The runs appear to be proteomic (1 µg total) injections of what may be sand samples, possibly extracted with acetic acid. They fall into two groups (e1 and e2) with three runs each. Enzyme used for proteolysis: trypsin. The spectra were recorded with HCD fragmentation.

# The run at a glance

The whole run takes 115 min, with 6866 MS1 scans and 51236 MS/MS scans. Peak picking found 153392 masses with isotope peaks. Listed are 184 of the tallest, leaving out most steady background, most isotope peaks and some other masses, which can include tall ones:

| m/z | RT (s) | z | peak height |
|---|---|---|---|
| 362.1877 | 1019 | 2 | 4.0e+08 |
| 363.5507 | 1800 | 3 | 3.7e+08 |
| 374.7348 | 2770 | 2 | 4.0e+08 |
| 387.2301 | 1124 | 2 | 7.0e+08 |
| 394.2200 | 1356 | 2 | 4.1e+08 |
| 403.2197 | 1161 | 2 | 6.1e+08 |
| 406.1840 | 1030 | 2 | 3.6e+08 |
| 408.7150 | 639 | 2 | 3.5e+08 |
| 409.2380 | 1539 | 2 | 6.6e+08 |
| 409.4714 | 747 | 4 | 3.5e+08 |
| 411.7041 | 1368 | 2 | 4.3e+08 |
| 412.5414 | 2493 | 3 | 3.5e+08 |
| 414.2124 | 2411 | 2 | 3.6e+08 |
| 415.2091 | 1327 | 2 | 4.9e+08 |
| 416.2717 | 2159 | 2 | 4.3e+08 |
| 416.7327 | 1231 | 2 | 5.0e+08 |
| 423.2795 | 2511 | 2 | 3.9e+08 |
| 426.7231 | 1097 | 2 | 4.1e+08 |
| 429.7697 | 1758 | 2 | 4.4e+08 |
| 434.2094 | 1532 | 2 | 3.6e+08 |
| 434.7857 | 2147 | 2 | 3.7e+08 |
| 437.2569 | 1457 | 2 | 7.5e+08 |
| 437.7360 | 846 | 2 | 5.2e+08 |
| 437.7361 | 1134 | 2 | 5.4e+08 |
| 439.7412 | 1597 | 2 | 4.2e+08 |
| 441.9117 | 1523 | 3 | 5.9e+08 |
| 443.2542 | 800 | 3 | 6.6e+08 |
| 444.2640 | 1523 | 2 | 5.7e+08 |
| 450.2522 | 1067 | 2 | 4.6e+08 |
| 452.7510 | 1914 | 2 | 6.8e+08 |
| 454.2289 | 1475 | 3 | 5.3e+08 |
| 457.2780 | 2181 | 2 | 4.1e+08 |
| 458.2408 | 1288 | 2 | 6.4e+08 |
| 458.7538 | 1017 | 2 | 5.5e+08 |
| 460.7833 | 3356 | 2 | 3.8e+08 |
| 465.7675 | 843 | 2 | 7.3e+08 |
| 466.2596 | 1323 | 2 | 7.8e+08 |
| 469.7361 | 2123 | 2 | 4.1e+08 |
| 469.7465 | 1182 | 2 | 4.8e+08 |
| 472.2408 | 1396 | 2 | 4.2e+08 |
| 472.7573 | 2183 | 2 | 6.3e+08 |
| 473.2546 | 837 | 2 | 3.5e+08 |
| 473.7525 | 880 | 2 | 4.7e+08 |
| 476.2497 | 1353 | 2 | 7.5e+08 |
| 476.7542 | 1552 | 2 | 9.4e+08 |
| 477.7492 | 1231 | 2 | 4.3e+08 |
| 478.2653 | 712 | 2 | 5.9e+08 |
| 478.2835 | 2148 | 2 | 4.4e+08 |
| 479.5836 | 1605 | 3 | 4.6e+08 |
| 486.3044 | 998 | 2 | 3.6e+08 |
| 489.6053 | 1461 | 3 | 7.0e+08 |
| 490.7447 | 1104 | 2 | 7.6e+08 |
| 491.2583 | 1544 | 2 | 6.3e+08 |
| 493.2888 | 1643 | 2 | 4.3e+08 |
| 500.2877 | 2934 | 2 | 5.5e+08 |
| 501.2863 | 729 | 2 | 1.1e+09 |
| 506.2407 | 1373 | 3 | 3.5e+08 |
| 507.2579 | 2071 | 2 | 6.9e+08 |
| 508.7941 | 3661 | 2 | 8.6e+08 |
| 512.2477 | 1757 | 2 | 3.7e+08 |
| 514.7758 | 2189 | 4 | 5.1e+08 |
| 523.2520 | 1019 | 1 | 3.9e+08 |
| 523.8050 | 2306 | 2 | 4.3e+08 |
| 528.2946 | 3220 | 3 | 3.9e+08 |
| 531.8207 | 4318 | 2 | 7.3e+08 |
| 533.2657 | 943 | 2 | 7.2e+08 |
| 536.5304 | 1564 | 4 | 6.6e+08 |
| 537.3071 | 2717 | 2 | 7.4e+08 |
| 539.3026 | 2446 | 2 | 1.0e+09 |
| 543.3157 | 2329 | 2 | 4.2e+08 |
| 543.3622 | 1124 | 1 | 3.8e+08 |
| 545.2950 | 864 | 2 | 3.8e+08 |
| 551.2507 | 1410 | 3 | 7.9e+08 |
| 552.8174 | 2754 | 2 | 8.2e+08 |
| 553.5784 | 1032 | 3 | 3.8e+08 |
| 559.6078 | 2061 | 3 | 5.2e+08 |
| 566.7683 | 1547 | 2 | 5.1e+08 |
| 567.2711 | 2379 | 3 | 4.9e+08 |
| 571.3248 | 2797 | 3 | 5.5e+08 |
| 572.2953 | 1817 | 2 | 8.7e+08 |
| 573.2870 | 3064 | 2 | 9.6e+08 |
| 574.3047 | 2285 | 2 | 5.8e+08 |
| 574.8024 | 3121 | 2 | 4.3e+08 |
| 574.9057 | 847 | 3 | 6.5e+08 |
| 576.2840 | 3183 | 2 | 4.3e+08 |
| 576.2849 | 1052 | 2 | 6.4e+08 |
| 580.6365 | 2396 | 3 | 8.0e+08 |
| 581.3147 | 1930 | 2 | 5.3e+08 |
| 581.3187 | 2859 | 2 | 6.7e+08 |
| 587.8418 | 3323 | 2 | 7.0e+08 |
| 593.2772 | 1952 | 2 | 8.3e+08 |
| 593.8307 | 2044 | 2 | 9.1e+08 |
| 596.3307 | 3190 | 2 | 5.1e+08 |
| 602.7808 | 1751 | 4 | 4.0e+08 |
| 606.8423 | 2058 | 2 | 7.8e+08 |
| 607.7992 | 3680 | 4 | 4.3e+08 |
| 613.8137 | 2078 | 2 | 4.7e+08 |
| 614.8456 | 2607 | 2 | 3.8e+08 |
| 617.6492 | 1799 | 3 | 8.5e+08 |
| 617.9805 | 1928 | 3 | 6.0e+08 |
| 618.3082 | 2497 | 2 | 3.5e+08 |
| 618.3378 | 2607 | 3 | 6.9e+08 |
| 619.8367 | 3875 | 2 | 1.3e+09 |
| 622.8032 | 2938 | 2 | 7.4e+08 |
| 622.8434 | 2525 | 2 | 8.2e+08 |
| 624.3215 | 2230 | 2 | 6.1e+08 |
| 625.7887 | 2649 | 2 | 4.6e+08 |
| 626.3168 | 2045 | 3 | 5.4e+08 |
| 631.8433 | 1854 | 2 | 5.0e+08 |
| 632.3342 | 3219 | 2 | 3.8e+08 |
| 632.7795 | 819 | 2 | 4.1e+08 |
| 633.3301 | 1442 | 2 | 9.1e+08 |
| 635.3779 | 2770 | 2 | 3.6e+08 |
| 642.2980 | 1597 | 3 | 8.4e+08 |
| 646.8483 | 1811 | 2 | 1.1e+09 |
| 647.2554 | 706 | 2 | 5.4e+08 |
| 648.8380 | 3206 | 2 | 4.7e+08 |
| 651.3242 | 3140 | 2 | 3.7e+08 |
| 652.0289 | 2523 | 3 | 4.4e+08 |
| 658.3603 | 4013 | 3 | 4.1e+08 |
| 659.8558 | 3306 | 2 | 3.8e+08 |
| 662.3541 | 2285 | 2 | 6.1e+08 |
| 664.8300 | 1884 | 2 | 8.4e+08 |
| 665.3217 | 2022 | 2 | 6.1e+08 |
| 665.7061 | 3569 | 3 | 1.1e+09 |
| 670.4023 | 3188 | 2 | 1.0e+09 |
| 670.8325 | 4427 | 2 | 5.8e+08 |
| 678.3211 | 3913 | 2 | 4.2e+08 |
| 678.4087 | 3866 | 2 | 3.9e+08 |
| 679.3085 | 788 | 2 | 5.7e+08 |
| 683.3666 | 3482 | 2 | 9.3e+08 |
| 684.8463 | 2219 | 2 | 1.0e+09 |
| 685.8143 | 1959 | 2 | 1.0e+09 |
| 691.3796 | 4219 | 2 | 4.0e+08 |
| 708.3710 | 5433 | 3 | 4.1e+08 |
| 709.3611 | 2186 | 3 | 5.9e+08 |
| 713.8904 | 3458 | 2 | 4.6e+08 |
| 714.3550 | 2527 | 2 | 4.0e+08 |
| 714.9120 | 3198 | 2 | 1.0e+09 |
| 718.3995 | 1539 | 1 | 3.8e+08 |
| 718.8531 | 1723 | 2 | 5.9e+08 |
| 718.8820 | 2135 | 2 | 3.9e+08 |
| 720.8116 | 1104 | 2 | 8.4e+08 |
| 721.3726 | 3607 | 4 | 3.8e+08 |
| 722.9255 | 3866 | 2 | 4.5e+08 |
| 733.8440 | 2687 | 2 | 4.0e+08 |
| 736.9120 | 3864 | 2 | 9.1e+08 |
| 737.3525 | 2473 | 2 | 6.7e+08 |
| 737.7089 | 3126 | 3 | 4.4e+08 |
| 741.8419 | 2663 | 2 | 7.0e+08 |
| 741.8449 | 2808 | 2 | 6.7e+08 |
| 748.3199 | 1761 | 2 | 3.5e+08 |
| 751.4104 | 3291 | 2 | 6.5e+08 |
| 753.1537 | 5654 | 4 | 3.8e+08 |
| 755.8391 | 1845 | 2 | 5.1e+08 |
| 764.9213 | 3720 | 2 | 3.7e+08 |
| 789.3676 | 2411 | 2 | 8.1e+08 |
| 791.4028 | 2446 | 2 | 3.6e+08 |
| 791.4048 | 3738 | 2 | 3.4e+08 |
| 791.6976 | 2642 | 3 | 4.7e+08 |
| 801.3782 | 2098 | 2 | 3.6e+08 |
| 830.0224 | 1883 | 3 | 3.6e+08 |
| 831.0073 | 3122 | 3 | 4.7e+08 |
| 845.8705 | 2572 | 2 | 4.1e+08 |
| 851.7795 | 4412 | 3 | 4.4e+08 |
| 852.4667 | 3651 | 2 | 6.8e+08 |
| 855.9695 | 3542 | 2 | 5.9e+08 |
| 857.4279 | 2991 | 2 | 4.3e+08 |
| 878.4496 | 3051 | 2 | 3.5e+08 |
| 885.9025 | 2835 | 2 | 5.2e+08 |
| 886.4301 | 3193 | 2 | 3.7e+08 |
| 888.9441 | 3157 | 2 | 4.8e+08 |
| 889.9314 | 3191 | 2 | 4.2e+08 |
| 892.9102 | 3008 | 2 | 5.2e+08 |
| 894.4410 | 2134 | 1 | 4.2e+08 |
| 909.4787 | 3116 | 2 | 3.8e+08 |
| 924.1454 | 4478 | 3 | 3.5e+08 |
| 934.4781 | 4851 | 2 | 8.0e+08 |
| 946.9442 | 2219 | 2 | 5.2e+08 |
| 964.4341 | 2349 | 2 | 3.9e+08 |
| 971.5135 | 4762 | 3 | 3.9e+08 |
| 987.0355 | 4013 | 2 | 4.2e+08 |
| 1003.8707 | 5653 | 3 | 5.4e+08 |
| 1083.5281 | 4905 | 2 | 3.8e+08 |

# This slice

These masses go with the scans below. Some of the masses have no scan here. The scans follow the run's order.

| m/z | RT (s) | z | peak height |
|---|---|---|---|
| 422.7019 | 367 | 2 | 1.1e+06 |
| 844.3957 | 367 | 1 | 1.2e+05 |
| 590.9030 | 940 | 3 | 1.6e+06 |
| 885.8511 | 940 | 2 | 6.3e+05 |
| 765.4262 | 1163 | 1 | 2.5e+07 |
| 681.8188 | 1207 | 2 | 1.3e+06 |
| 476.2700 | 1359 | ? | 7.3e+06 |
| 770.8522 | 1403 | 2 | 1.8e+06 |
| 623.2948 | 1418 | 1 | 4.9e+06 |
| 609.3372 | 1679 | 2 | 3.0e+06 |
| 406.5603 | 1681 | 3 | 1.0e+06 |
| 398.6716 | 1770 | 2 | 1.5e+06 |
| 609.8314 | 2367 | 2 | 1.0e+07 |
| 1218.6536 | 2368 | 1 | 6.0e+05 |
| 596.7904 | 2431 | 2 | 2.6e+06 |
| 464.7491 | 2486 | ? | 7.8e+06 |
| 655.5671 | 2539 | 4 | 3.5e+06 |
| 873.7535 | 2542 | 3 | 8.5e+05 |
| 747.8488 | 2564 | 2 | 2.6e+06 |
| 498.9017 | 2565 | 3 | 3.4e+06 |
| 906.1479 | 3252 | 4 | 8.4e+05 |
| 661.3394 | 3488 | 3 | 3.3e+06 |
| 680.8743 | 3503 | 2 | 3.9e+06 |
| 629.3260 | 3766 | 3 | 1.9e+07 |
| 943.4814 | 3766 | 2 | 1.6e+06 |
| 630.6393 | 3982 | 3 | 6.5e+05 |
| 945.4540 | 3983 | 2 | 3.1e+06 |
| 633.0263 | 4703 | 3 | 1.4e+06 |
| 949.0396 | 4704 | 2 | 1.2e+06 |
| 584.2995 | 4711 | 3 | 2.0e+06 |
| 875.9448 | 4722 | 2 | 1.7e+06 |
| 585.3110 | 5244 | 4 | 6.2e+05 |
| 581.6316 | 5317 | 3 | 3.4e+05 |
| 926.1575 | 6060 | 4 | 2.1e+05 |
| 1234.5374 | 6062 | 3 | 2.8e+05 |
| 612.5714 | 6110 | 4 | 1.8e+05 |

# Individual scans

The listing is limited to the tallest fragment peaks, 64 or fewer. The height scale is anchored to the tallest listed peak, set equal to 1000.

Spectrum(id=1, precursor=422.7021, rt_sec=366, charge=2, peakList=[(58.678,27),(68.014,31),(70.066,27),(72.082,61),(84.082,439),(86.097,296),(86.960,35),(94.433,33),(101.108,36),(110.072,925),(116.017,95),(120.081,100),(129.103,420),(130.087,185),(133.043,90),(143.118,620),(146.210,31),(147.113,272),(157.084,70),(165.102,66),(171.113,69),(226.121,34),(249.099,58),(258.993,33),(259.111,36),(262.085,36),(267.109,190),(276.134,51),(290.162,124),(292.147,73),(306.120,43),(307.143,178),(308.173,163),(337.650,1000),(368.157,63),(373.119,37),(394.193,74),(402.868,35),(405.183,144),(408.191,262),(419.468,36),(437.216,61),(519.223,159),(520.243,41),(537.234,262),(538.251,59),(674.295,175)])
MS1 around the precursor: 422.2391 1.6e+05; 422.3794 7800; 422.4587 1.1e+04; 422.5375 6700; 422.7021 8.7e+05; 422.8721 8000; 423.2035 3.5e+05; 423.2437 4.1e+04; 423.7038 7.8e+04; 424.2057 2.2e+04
Putative IDs: {"GLHETC(+57.02)K": "99%"}
Fragment ions: 147.113 y1 | 307.143 y2 | 408.191 y3 | 537.234 y4 | 674.295 y5 | 337.650 y5++ | 394.193 y6++ | 171.113 b2 | 308.173 b3 | 437.216 b4 | 129.103 y1-H2O | 130.087 y1-NH3 | 519.223 y4-H2O | 290.162 b3-H2O | 143.118 a2 | 249.099 internal HE-H2O | 262.085 internal TC(+57.02) | 267.109 internal HE | 368.157 internal HET | 84.082 K-NH3 immonium | 86.097 L/I immonium | 101.108 K immonium | 110.072 H immonium | 133.043 C(cam) immonium

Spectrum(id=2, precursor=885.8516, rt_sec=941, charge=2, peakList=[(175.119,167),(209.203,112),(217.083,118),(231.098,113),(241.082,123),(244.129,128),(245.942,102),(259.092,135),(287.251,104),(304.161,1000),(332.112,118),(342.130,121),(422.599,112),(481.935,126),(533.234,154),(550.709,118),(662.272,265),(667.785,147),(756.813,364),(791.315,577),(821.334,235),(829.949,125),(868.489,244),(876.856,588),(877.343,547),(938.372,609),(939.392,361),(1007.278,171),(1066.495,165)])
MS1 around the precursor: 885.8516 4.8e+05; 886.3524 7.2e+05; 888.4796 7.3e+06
Putative IDs: {"EETDDDKFEENDER": "99%"}
Fragment ions: 175.119 y1 | 304.161 y2 | 533.234 y4 | 662.272 y5 | 791.315 y6 | 938.372 y7 | 1066.495 y8 | 756.813 y12++ | 821.334 y13++ | 259.092 b2 | 241.082 b2-H2O | 342.130 b3-H2O | 231.098 a2 | 876.856 precursor-H2O++ | 877.343 precursor-NH3++ | 217.083 internal TD | 244.129 internal DK

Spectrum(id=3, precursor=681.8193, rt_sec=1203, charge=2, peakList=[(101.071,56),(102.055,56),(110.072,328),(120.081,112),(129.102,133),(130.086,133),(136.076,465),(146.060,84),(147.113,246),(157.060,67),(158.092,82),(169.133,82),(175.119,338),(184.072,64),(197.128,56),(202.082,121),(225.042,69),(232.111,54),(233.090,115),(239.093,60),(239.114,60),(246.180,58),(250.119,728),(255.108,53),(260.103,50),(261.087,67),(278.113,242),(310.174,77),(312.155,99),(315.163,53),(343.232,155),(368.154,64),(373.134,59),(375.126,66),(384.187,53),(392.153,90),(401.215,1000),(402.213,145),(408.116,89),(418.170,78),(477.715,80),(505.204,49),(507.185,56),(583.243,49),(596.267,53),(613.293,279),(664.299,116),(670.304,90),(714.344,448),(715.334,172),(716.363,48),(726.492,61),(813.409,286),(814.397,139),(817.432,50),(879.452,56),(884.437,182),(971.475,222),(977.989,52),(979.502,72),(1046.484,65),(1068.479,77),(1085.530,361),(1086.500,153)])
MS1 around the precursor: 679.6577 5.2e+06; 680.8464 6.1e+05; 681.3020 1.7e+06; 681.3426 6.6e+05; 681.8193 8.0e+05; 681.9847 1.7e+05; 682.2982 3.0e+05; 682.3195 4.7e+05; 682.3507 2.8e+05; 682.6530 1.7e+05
Putative IDs: {"NYNSAVTPDPER": "99%"}
Fragment ions: 175.119 y1 | 401.215 y3 | 613.293 y5 | 714.344 y6 | 813.409 y7 | 884.437 y8 | 971.475 y9 | 1085.530 y10 | 278.113 b2 | 392.153 b3 | 158.092 y1-NH3 | 384.187 y3-NH3 | 596.267 y5-NH3 | 1068.479 y10-NH3 | 260.103 b2-H2O | 261.087 b2-NH3 | 375.126 b3-NH3 | 250.119 a2 | 184.072 internal NS-H2O | 202.082 internal NS | 102.055 E immonium | 136.076 Y immonium

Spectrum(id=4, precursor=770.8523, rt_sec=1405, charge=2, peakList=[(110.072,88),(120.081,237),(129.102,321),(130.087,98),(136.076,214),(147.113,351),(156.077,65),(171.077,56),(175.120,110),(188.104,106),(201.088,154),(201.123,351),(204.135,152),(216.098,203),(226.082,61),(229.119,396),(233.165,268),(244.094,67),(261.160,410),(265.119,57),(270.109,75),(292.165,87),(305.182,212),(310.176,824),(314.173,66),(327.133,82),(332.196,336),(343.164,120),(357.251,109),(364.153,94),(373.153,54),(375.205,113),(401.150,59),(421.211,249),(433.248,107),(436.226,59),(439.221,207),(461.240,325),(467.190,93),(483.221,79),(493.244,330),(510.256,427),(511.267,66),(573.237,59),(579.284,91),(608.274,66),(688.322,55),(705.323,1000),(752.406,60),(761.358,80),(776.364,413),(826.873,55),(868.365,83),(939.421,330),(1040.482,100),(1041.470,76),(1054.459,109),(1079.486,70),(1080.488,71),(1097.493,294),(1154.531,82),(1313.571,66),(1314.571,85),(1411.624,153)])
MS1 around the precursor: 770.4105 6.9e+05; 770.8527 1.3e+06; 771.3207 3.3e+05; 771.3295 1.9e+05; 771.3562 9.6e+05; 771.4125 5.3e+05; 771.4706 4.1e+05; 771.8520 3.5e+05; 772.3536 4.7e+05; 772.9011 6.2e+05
Putative IDs: {"VENTGTYAPDGMTGK": "99%"}
Fragment ions: 147.113 y1 | 204.135 y2 | 305.182 y3 | 436.226 y4 | 493.244 y5 | 608.274 y6 | 705.323 y7 | 776.364 y8 | 939.421 y9 | 1040.482 y10 | 1097.493 y11 | 229.119 b2 | 343.164 b3 | 129.102 y1-H2O | 130.087 y1-NH3 | 1079.486 y11-H2O | 483.221 b5-H2O | 201.123 a2 | 188.104 internal NT-CO | 216.098 internal NT | 226.082 internal EN-H2O | 244.094 internal EN | 265.119 internal TY | 270.109 internal PDG | 401.150 internal PDGM | 136.076 Y immonium | 1080.488 y11-H2O isotope

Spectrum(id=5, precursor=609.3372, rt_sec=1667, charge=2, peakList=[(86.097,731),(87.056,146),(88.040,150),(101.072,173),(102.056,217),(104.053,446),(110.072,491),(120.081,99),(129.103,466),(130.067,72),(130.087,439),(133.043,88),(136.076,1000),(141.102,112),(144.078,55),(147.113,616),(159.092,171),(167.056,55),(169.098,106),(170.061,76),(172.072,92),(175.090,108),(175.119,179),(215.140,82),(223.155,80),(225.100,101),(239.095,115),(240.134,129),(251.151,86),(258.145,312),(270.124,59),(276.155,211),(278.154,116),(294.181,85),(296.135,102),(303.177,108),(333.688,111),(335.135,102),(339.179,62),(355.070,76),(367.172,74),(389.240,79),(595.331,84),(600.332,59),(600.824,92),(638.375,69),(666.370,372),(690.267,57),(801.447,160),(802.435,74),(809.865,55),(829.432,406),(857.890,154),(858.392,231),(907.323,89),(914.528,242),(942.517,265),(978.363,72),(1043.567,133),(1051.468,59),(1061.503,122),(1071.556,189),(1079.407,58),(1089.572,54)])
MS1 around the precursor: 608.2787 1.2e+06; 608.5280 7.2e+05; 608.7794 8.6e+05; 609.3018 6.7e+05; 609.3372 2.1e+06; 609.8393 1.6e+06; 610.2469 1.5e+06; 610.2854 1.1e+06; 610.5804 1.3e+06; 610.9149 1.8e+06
Putative IDs: {"RPNLNAYLEK": "99%"}
Fragment ions: 147.113 y1 | 276.155 y2 | 389.240 y3 | 595.331 b5 | 666.370 b6 | 333.688 b6++ | 829.432 b7 | 942.517 b8 | 1071.556 b9 | 129.103 y1-H2O | 130.087 y1-NH3 | 258.145 y2-H2O | 638.375 a6 | 1043.567 a9 | 600.332 precursor-H2O++ | 600.824 precursor-NH3++ | 86.097 L/I immonium | 87.056 N immonium | 102.056 E immonium | 136.076 Y immonium

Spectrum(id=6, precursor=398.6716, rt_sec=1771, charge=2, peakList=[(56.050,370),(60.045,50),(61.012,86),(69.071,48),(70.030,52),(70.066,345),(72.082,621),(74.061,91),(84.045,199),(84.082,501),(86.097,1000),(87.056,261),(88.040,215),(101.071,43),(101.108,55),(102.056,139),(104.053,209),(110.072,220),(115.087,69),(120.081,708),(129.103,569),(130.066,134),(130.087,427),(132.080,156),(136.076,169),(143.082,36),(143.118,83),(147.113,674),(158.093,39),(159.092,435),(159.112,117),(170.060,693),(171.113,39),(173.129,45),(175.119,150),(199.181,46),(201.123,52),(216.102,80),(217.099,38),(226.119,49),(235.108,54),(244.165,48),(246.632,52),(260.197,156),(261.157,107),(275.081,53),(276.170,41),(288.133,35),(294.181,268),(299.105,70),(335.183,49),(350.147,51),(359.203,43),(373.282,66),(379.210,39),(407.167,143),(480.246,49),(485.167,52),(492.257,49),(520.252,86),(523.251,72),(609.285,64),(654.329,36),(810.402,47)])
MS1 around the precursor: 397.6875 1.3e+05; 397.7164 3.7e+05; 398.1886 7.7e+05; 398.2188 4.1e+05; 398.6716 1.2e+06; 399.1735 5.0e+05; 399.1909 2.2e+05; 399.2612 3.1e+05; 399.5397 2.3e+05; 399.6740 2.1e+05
Putative IDs: none found

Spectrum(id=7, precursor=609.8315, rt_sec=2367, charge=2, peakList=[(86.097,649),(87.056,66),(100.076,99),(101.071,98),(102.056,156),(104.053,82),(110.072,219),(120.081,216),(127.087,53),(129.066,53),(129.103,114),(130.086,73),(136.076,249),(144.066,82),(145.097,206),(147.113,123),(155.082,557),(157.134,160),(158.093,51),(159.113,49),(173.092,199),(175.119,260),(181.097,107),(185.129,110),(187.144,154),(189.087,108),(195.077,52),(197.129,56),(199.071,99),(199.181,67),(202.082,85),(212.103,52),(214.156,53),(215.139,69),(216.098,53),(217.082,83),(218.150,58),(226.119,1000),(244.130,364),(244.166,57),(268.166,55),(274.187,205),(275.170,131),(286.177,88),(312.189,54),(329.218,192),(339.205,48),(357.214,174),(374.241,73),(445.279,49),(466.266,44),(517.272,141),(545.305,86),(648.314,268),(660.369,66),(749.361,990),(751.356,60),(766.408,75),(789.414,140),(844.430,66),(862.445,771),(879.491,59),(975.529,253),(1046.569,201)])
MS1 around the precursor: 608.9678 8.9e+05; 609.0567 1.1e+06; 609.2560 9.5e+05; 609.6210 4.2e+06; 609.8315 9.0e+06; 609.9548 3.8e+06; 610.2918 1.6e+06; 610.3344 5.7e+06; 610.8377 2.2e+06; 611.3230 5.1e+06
Putative IDs: {"ATALLTMNEVR": "99%"}
Fragment ions: 175.119 y1 | 274.187 y2 | 517.272 y4 | 648.314 y5 | 749.361 y6 | 862.445 y7 | 975.529 y8 | 1046.569 y9 | 173.092 b2 | 244.130 b3 | 357.214 b4 | 158.093 y1-NH3 | 844.430 y7-H2O | 155.082 b2-H2O | 226.119 b3-H2O | 339.205 b4-H2O | 145.097 a2 | 329.218 a4 | 157.134 internal AL-CO | 185.129 internal AL | 187.144 internal LT-CO | 197.129 internal LT-H2O | 215.139 internal LT | 268.166 internal TAL-H2O | 286.177 internal TAL | 86.097 L/I immonium | 87.056 N immonium | 102.056 E immonium | 104.053 M immonium

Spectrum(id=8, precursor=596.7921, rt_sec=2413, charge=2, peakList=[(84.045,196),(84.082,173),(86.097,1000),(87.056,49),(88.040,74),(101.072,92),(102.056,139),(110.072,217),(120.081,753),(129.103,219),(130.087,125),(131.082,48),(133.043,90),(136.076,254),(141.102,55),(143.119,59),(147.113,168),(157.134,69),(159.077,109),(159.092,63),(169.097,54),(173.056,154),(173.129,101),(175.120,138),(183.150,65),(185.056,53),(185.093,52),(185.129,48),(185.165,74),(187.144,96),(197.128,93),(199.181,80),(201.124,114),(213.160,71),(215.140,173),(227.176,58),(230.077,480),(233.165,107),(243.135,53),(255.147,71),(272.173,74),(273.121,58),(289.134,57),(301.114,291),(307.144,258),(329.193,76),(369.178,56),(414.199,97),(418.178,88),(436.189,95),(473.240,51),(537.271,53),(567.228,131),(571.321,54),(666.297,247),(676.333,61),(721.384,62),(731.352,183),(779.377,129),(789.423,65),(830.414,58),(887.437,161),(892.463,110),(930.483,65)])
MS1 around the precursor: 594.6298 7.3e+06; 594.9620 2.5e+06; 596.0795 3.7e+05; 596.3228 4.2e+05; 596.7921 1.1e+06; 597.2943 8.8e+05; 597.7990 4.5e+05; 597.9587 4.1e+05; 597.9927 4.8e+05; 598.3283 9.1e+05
Putative IDs: {"DGGALIVMEC(+57.02)K": "99%"}
Fragment ions: 147.113 y1 | 307.144 y2 | 436.189 y3 | 567.228 y4 | 666.297 y5 | 779.377 y6 | 892.463 y7 | 173.056 b2 | 230.077 b3 | 301.114 b4 | 414.199 b5 | 129.103 y1-H2O | 130.087 y1-NH3 | 289.134 y2-H2O | 418.178 y3-H2O | 88.040 a1 | 273.121 a4 | 157.134 internal AL-CO | 185.129 internal AL | 185.165 internal IV-CO | 199.181 internal LI-CO | 213.160 internal IV | 227.176 internal LI | 84.045 E-H2O immonium | 84.082 K-NH3 immonium | 86.097 L/I immonium | 102.056 E immonium | 133.043 C(cam) immonium

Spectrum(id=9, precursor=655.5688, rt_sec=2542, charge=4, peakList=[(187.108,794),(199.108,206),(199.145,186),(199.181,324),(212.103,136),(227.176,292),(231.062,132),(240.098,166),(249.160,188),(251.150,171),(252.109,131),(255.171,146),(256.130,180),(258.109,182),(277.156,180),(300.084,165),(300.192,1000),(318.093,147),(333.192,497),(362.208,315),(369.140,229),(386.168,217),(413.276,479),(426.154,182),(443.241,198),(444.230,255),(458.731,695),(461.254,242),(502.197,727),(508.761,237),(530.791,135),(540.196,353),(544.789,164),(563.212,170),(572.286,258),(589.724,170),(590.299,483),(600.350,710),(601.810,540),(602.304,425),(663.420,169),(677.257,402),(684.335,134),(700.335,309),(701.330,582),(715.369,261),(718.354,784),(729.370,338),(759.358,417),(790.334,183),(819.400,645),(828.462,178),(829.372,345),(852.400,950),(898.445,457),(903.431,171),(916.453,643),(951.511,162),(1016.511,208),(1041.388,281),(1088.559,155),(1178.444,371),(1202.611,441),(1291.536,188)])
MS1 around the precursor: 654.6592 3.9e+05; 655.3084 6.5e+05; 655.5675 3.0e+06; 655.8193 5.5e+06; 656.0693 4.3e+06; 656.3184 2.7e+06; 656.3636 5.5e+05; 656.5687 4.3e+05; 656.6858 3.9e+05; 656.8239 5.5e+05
Putative IDs: {"SVIILHGC(+57.02)AHNPTGMDPTQEQWK": "99%"}
Fragment ions: 333.192 y2 | 461.254 y3 | 590.299 y4 | 718.354 y5 | 819.400 y6 | 916.453 y7 | 458.731 y7++ | 187.108 b2 | 300.192 b3 | 413.276 b4 | 663.420 b6 | 951.511 b9 | 1088.559 b10 | 544.789 b10++ | 1202.611 b11 | 601.810 b11++ | 729.370 b14++ | 852.400 b16++ | 443.241 y3-H2O | 444.230 y3-NH3 | 572.286 y4-H2O | 701.330 y5-NH3 | 898.445 y7-H2O | 199.108 internal PT | 199.181 internal II-CO | 212.103 internal NP | 227.176 internal II | 240.098 internal QE-H2O | 251.150 internal LH | 252.109 internal HN | 256.130 internal PTG | 258.109 internal QE | 386.168 internal QEQ | 426.154 internal HGC(+57.02)A | 502.197 internal PTGMD

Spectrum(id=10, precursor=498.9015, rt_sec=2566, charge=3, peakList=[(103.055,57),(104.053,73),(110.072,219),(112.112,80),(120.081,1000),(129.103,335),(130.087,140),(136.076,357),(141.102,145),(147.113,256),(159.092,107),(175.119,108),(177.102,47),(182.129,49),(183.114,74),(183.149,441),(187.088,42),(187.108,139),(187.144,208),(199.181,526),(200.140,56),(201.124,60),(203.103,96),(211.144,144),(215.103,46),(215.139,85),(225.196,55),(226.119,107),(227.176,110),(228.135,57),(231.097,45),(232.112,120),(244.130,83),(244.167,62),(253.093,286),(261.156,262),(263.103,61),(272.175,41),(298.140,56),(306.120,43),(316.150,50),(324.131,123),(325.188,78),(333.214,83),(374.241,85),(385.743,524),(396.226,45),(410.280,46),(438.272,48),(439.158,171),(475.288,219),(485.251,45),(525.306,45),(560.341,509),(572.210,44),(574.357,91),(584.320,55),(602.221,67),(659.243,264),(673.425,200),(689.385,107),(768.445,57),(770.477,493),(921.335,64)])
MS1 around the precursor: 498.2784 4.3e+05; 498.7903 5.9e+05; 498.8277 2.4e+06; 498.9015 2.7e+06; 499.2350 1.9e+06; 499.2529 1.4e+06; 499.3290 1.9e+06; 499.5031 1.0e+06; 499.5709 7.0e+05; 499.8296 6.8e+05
Putative IDs: {"DHADYGFDVTLNK": "99%"}
Fragment ions: 147.113 y1 | 261.156 y2 | 374.241 y3 | 475.288 y4 | 574.357 y5 | 689.385 y6 | 253.093 b2 | 324.131 b3 | 439.158 b4 | 602.221 b5 | 659.243 b6 | 921.335 b8 | 129.103 y1-H2O | 130.087 y1-NH3 | 244.130 y2-NH3 | 306.120 b3-H2O | 298.140 internal DVT-H2O | 316.150 internal DVT | 110.072 H immonium | 120.081 F immonium | 136.076 Y immonium
Probable co-eluting peptide: IIPIGGISVK/2 at m/z 498.83, with 227.176 b2 | 333.214 y3 | 560.341 y6 | 673.425 y7 | 770.477 y8

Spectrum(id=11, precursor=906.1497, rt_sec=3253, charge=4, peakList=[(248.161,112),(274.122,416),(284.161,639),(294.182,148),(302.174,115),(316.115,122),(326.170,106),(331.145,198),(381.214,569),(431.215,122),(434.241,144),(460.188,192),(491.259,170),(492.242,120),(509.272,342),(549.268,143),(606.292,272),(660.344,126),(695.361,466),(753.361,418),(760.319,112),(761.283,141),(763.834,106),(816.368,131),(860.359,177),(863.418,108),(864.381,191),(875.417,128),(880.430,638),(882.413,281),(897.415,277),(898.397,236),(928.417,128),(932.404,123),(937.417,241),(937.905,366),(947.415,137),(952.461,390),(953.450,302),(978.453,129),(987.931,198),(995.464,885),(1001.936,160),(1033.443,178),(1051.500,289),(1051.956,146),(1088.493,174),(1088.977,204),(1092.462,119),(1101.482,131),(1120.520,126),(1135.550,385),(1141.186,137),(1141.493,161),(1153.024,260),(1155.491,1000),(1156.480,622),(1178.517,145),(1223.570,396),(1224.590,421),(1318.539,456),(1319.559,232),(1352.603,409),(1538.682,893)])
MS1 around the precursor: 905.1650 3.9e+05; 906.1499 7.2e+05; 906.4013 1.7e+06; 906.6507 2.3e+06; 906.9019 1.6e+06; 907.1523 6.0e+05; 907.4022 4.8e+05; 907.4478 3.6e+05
Putative IDs: {"TTVESGSGGEELWHHPDIENQYC(+57.02)DGQWQSFK": "90%"}
Fragment ions: 294.182 y2 | 381.214 y3 | 509.272 y4 | 695.361 y5 | 880.430 y7 | 995.464 y8 | 1155.491 y9 | 1318.539 y10 | 302.174 b3 | 431.215 b4 | 1088.493 b20++ | 491.259 y4-H2O | 492.242 y4-NH3 | 863.418 y7-NH3 | 284.161 b3-H2O | 316.115 internal GEE | 326.170 internal PDI

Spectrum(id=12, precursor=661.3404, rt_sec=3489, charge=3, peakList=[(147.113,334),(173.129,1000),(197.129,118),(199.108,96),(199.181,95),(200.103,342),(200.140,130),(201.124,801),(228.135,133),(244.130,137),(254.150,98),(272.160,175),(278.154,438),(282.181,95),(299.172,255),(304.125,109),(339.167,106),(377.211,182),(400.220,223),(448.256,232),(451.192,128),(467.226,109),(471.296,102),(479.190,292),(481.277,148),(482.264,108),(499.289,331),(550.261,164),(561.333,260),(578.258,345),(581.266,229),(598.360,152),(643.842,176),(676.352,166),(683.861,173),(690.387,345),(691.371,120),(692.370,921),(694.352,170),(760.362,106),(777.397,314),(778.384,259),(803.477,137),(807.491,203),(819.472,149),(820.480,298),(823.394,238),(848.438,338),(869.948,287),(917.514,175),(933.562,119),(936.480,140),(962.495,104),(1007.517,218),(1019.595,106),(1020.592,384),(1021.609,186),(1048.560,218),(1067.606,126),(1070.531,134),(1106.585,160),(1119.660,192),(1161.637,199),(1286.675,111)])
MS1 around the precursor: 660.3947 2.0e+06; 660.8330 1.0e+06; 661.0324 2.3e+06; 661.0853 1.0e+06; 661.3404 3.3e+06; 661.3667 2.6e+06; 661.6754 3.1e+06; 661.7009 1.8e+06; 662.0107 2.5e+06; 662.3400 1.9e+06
Putative IDs: {"SGVPEDHVLSIATDLATEK": "90%"}
Fragment ions: 147.113 y1 | 676.352 y6 | 777.397 y7 | 848.438 y8 | 1048.560 y10 | 1161.637 y11 | 869.948 y16++ | 244.130 b3 | 272.160 y5-H2O++ | 690.387 y13-H2O++

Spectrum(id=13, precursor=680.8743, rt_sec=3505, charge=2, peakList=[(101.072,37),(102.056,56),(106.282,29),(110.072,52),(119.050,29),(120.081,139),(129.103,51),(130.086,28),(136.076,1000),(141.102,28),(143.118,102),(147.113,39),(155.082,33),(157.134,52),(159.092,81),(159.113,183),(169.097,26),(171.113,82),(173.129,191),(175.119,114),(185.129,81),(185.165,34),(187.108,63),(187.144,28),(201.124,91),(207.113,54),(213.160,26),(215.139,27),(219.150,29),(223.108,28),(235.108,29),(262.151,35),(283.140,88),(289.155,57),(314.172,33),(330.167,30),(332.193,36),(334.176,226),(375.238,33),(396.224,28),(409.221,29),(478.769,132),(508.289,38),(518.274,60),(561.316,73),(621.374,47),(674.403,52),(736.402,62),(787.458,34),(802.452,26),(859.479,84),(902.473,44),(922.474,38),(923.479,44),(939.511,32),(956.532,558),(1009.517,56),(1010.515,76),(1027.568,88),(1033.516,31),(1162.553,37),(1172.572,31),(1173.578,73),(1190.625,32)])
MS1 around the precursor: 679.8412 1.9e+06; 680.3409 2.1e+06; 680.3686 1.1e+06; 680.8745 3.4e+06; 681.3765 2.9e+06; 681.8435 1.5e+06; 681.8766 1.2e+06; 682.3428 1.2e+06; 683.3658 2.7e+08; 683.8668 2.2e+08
Putative IDs: {"GLYAPGQLWLSR": "99%"}
Fragment ions: 175.119 y1 | 262.151 y2 | 375.238 y3 | 561.316 y4 | 674.403 y5 | 802.452 y6 | 859.479 y7 | 956.532 y8 | 478.769 y8++ | 1027.568 y9 | 1190.625 y10 | 171.113 b2 | 334.176 b3 | 939.511 y8-NH3 | 143.118 a2 | 141.102 internal AP-CO | 155.082 internal PG | 169.097 internal AP | 173.129 internal LS-CO | 201.124 internal LS | 207.113 internal YA-CO | 235.108 internal YA | 283.140 internal PGQ | 396.224 internal PGQL | 101.072 Q immonium | 136.076 Y immonium | 159.092 W immonium
Probable co-eluting peptide: SVYSWDIVAYR/2 at m/z 679.84, with 187.108 b2 | 409.221 y3 | 508.289 y4 | 621.374 y5 | 736.402 y6 | 922.474 y7 | 1009.517 y8 | 1172.572 y9

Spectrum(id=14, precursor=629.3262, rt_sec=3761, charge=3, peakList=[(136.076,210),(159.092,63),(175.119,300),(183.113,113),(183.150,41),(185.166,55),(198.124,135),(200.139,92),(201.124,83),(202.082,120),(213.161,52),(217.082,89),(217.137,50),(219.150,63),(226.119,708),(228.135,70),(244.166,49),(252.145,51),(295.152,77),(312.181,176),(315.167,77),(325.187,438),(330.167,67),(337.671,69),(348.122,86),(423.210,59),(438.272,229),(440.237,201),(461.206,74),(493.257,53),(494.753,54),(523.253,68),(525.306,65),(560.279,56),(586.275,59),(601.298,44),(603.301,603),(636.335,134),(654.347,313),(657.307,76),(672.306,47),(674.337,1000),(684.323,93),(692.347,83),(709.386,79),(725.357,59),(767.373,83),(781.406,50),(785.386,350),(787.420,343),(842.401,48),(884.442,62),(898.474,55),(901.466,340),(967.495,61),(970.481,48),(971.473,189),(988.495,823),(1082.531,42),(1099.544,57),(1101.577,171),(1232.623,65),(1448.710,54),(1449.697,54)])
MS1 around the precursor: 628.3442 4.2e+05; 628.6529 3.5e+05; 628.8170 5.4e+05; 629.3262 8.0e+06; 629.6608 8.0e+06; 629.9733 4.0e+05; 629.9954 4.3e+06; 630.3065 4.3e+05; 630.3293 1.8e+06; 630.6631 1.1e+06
Putative IDs: {"PQVLSEMISNLAYQHR": "99%"}
Fragment ions: 175.119 y1 | 312.181 y2 | 440.237 y3 | 603.301 y4 | 674.337 y5 | 337.671 y5++ | 787.420 y6 | 901.466 y7 | 988.495 y8 | 494.753 y8++ | 1101.577 y9 | 1232.623 y10 | 1448.710 y12 | 226.119 b2 | 325.187 b3 | 438.272 b4 | 525.306 b5 | 654.347 b6 | 785.386 b7 | 898.474 b8 | 1099.544 b10 | 295.152 y2-NH3 | 423.210 y3-NH3 | 586.275 y4-NH3 | 657.307 y5-NH3 | 884.442 y7-NH3 | 970.481 y8-H2O | 971.473 y8-NH3 | 636.335 b6-H2O | 767.373 b7-H2O | 967.495 b9-H2O | 198.124 a2 | 183.113 internal LS-H2O | 185.166 internal VL-CO | 200.139 internal QV-CO | 201.124 internal LS | 202.082 internal SN | 213.161 internal VL | 217.082 internal SE | 228.135 internal QV | 315.167 internal ISN | 330.167 internal LSE | 348.122 internal SEM | 461.206 internal LSEM | 136.076 Y immonium

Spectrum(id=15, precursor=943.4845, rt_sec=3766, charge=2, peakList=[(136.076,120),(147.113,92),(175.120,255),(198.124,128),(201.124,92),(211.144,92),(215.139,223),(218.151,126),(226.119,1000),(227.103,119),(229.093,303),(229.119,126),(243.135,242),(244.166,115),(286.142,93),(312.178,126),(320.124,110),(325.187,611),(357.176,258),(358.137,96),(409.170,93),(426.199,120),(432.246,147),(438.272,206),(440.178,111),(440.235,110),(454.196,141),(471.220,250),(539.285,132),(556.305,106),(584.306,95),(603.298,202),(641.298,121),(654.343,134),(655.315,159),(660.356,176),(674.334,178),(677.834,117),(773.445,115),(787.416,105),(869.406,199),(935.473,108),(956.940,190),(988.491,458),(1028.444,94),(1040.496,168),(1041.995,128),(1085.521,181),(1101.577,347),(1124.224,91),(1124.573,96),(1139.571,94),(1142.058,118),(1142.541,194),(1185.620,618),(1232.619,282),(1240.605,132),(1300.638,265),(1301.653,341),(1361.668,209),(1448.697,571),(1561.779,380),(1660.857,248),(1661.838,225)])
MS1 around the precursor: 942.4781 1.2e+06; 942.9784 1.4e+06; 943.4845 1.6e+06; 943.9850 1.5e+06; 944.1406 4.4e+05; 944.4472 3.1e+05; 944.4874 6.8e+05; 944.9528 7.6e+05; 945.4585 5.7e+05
Same neutral mass as scan 14, at another charge and at about the same time. Recurring here: scan 14's y3, y4, y5, y6, y8, y9, y10 and y12.
Putative IDs: {"PQVLSEMISNLAYQHR": "99%"}
Fragment ions: 175.120 y1 | 312.178 y2 | 440.235 y3 | 603.298 y4 | 674.334 y5 | 787.416 y6 | 988.491 y8 | 1101.577 y9 | 1232.619 y10 | 1361.668 y11 | 1448.697 y12 | 1561.779 y13 | 1660.857 y14 | 226.119 b2 | 325.187 b3 | 438.272 b4 | 654.343 b6 | 198.124 a2 | 201.124 internal LS | 136.076 Y immonium

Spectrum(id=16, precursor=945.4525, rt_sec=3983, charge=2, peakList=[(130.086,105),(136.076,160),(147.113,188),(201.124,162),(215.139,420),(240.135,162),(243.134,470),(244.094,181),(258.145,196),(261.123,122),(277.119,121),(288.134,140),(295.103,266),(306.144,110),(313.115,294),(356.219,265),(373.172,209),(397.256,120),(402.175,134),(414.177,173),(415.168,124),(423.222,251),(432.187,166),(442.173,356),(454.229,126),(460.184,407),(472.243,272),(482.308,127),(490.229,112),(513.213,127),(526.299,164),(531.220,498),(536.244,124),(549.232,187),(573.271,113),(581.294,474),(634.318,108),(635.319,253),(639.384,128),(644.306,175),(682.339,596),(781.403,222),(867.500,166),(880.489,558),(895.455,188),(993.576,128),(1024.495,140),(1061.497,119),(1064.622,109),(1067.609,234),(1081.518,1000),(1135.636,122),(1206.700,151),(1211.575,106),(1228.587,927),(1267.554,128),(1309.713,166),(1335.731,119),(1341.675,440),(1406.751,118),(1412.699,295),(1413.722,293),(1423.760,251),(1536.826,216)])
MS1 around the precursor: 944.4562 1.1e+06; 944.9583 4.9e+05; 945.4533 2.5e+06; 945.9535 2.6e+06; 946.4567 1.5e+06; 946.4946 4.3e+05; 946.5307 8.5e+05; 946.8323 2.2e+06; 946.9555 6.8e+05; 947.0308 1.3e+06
Putative IDs: {"EGGSFALFGENVTGTFEK": "99%"}
Fragment ions: 147.113 y1 | 423.222 y3 | 581.294 y5 | 682.339 y6 | 781.403 y7 | 895.455 y8 | 1024.495 y9 | 1081.518 y10 | 1228.587 y11 | 1341.675 y12 | 1412.699 y13 | 244.094 b3 | 549.232 b6 | 130.086 y1-NH3 | 258.145 y2-H2O | 1211.575 y11-NH3 | 313.115 b4-H2O | 460.184 b5-H2O | 531.220 b6-H2O | 644.306 b7-H2O | 201.124 internal VT | 277.119 internal FE | 288.134 internal SFA-H2O | 306.144 internal SFA

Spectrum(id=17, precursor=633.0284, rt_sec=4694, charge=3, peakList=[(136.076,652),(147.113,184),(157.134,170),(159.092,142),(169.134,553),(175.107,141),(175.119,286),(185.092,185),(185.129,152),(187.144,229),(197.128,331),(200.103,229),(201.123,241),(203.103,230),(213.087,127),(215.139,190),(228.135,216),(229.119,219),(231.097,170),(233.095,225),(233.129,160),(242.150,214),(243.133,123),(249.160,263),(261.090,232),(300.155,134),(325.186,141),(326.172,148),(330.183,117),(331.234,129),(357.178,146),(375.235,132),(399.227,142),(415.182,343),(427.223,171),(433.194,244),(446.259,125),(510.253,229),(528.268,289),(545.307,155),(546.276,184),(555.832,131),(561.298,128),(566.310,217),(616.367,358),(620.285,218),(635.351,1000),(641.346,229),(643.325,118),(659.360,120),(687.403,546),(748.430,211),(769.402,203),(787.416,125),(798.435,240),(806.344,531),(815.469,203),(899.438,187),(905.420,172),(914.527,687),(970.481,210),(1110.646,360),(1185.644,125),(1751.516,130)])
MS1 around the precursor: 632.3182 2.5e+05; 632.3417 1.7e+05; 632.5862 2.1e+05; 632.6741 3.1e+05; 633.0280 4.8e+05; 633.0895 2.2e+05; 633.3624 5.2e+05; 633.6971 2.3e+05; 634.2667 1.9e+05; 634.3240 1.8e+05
Putative IDs: {"TTETILQPVVQAGLDALK": "99%"}
Fragment ions: 147.113 y1 | 331.234 y3 | 446.259 y4 | 616.367 y6 | 687.403 y7 | 815.469 y8 | 914.527 y9 | 1110.646 y11 | 555.832 y11++ | 203.103 b2 | 433.194 b4 | 546.276 b5 | 659.360 b6 | 787.416 b7 | 798.435 y8-NH3 | 399.227 y8-H2O++ | 185.092 b2-H2O | 415.182 b4-H2O | 528.268 b5-H2O | 641.346 b6-H2O | 769.402 b7-H2O | 175.107 a2 | 242.150 internal AGL | 300.155 internal LDA | 325.186 internal QPV | 357.178 internal AGLD

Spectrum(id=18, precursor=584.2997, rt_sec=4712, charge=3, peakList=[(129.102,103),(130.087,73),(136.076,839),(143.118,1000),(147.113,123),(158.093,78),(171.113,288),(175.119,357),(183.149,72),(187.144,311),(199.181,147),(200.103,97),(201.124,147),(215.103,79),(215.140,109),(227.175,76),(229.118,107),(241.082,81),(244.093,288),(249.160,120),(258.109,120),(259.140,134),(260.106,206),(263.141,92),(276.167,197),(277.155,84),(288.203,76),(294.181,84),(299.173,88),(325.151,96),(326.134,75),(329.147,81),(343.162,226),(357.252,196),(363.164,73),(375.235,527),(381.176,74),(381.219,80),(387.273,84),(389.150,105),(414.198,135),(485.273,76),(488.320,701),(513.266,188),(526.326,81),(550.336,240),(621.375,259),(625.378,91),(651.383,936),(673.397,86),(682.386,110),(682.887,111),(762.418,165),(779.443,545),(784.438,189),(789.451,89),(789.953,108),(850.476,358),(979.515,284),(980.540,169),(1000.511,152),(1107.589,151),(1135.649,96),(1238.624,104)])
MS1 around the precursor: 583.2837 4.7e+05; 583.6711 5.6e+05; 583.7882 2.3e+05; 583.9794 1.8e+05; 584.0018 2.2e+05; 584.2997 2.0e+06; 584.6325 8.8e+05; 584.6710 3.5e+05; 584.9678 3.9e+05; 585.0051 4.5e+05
Putative IDs: {"GIQDVMQEAQYLVTR": "99%"}
Fragment ions: 175.119 y1 | 276.167 y2 | 375.235 y3 | 488.320 y4 | 651.383 y5 | 779.443 y6 | 850.476 y7 | 979.515 y8 | 1107.589 y9 | 1238.624 y10 | 171.113 b2 | 299.173 b3 | 414.198 b4 | 513.266 b5 | 158.093 y1-NH3 | 259.140 y2-NH3 | 762.418 y6-NH3 | 381.219 y6-H2O++ | 143.118 a2 | 485.273 a5 | 200.103 internal AQ | 201.124 internal VT | 215.103 internal DV | 244.093 internal QD | 249.160 internal YL-CO | 258.109 internal QE | 260.106 internal MQ | 277.155 internal YL | 329.147 internal QEA | 343.162 internal QDV | 363.164 internal AQY | 389.150 internal MQE | 136.076 Y immonium

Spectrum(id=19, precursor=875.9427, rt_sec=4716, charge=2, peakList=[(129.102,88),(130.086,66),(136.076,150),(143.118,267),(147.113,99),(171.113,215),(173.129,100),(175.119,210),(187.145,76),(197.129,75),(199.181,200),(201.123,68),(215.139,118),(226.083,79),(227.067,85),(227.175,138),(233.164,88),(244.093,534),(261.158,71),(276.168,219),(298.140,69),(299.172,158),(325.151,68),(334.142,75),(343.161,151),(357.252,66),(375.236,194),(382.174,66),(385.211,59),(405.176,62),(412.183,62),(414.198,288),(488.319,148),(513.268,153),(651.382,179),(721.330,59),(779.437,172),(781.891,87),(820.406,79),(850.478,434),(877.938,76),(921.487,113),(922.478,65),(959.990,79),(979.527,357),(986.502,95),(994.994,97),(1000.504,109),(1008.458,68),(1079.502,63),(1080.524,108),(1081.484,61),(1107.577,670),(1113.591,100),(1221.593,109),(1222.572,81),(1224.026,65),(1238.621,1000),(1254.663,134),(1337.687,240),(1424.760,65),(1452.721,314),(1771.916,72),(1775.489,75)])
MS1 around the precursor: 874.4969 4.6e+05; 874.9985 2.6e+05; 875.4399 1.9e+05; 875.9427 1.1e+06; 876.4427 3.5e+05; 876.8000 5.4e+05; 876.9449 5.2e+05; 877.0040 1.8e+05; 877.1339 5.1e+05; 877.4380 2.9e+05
The same neutral mass as scan 18, in a different charge state and at about the same time. Recurring here: that scan's y3, y4, y5, y6, y7, y8, y9 and y10.
Putative IDs: {"GIQDVMQEAQYLVTR": "99%"}
Fragment ions: 175.119 y1 | 276.168 y2 | 375.236 y3 | 488.319 y4 | 651.382 y5 | 779.437 y6 | 850.478 y7 | 979.527 y8 | 1107.577 y9 | 1238.621 y10 | 1337.687 y11 | 1452.721 y12 | 171.113 b2 | 299.172 b3 | 414.198 b4 | 513.268 b5 | 1221.593 y10-NH3 | 781.891 y13-H2O++ | 143.118 a2 | 173.129 internal VT-CO | 201.123 internal VT | 244.093 internal QD | 343.161 internal QDV | 136.076 Y immonium

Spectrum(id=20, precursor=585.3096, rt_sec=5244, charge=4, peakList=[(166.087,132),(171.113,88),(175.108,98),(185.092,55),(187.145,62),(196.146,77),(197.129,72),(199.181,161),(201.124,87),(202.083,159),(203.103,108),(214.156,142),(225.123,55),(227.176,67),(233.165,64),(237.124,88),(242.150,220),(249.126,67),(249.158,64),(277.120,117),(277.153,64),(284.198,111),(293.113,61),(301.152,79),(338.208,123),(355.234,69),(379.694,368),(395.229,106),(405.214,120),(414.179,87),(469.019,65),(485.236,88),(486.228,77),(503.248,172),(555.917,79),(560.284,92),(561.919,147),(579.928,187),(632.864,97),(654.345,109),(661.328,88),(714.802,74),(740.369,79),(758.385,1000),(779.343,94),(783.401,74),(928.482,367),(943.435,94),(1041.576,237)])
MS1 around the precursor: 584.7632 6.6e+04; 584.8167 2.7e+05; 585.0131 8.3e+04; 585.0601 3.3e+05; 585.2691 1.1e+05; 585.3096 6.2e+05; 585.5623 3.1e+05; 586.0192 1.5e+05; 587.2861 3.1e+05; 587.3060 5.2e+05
Putative IDs: {"TTSNVFEYLQLLGLPTHFEK selected as M+1": "90%"}
Fragment ions: 560.284 y4 | 661.328 y5 | 758.385 y6 | 379.694 y6++ | 928.482 y8 | 1041.576 y9 | 203.103 b2 | 503.248 b5 | 779.343 b7 | 405.214 y3-H2O | 740.369 y6-H2O | 632.864 y11-H2O++ | 185.092 b2-H2O | 485.236 b5-H2O | 486.228 b5-NH3 | 175.108 a2 | 171.113 internal LG | 199.181 internal LL-CO | 202.083 internal SN | 214.156 internal LQ-CO | 227.176 internal LL | 242.150 internal LQ | 249.158 internal YL-CO | 277.120 internal FE | 277.153 internal YL | 284.198 internal LLG | 293.113 internal EY | 301.152 internal SNV | 355.234 internal LQL | 414.179 internal HFE

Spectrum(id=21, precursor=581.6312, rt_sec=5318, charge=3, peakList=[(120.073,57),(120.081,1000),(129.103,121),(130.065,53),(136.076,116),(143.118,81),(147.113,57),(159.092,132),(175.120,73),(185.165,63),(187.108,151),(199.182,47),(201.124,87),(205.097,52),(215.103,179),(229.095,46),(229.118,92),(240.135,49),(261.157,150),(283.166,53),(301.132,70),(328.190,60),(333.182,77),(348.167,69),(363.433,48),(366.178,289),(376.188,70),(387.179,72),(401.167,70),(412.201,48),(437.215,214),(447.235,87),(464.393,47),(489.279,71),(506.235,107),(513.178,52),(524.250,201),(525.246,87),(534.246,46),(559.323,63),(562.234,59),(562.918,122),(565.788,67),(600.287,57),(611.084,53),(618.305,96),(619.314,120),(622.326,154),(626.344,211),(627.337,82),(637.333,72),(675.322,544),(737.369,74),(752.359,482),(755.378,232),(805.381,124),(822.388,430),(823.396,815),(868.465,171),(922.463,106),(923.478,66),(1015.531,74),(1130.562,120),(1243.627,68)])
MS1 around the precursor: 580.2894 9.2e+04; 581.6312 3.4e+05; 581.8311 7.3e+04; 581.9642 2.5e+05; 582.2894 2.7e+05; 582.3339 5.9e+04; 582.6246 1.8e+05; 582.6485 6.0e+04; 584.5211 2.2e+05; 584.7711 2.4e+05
Putative IDs: {"DGIDVLDFIEHNLSR": "99%"}
Fragment ions: 175.120 y1 | 489.279 y4 | 626.344 y5 | 755.378 y6 | 868.465 y7 | 1015.531 y8 | 1130.562 y9 | 565.788 y9++ | 1243.627 y10 | 622.326 y10++ | 401.167 b4 | 737.369 y6-H2O | 376.188 internal LDF | 120.081 F immonium
Probable co-eluting peptide: DLHASLDAVFGGNWNK/3 at m/z 581.96, with 147.113 y1 | 229.118 b2 | 261.157 y2 | 366.178 b3 | 437.215 b4 | 447.235 y3 | 524.250 b5 | 618.305 y5 | 637.333 b6 | 675.322 y6 | 752.359 b7 | 822.388 y7 | 823.396 b8 | 922.463 b9

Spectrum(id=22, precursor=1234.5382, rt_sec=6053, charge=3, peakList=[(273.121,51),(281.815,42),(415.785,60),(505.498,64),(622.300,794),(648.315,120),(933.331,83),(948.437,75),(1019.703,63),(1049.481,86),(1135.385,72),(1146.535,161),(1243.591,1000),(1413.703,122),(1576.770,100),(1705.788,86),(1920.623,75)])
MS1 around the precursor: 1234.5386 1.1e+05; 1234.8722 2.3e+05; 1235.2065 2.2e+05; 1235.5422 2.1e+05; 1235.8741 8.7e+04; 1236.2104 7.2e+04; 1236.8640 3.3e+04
Putative IDs: {"DAGDDEAQMIDETFC(+57.02)NALEYGLPPTGGWGMGIDR": "90%"}
Fragment ions: 648.315 y6 | 948.437 y9 | 1049.481 y10 | 1146.535 y11 | 1243.591 y12 | 622.300 y12++ | 1413.703 y14 | 1576.770 y15 | 1705.788 y16 | 933.331 b9 | 273.121 y2-NH3

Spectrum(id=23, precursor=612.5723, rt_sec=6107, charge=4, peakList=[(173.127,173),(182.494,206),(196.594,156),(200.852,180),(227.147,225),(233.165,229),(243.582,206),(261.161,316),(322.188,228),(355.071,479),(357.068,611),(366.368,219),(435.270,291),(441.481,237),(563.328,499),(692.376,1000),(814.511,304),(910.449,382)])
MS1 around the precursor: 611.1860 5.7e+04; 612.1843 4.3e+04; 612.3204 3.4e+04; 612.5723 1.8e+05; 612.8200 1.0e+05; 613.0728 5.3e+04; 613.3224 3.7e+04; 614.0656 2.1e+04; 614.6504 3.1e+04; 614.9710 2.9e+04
Putative IDs: {"FLNGADLNHLVASLASMEQIFR selected as M+1": "85%", "other": "15%"}
Fragment ions: 322.188 y2 | 435.270 y3 | 563.328 y4 | 692.376 y5 | 910.449 y7 | 261.161 b2 | 233.165 a2

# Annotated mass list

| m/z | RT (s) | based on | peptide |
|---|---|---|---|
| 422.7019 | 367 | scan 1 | GLHETC(+57.02)K |
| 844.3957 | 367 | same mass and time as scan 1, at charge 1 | GLHETC(+57.02)K |
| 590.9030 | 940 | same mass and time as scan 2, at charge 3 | EETDDDKFEENDER |
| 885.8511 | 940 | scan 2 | EETDDDKFEENDER |
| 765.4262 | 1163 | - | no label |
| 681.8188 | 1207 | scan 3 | NYNSAVTPDPER |
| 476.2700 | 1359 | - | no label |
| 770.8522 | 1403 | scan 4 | VENTGTYAPDGMTGK |
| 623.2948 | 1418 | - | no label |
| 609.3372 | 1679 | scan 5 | RPNLNAYLEK |
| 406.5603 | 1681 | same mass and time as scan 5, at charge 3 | RPNLNAYLEK |
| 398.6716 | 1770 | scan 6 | no label |
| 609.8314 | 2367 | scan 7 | ATALLTMNEVR |
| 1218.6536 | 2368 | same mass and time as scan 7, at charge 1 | ATALLTMNEVR |
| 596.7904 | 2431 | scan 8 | DGGALIVMEC(+57.02)K |
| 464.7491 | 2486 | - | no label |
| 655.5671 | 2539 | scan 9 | SVIILHGC(+57.02)AHNPTGMDPTQEQWK |
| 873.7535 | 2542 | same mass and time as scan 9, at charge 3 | SVIILHGC(+57.02)AHNPTGMDPTQEQWK |
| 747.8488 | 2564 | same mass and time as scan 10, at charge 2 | DHADYGFDVTLNK |
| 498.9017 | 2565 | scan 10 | DHADYGFDVTLNK |
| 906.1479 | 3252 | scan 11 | TTVESGSGGEELWHHPDIENQYC(+57.02)DGQWQSFK |
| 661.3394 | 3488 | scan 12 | SGVPEDHVLSIATDLATEK |
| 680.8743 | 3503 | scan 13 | GLYAPGQLWLSR |
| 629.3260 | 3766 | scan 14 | PQVLSEMISNLAYQHR |
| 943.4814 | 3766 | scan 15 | PQVLSEMISNLAYQHR |
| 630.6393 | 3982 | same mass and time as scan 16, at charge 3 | EGGSFALFGENVTGTFEK |
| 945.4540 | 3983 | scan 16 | EGGSFALFGENVTGTFEK |
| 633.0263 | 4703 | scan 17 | TTETILQPVVQAGLDALK |
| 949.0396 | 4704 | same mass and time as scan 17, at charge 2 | TTETILQPVVQAGLDALK |
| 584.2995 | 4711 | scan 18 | GIQDVMQEAQYLVTR |
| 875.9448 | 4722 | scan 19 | GIQDVMQEAQYLVTR |
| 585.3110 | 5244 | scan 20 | TTSNVFEYLQLLGLPTHFEK selected as M+1 |
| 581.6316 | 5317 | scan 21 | DGIDVLDFIEHNLSR |
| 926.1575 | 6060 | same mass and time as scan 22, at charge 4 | DAGDDEAQMIDETFC(+57.02)NALEYGLPPTGGWGMGIDR |
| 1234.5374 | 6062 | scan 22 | DAGDDEAQMIDETFC(+57.02)NALEYGLPPTGGWGMGIDR |
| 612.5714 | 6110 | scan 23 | FLNGADLNHLVASLASMEQIFR selected as M+1 |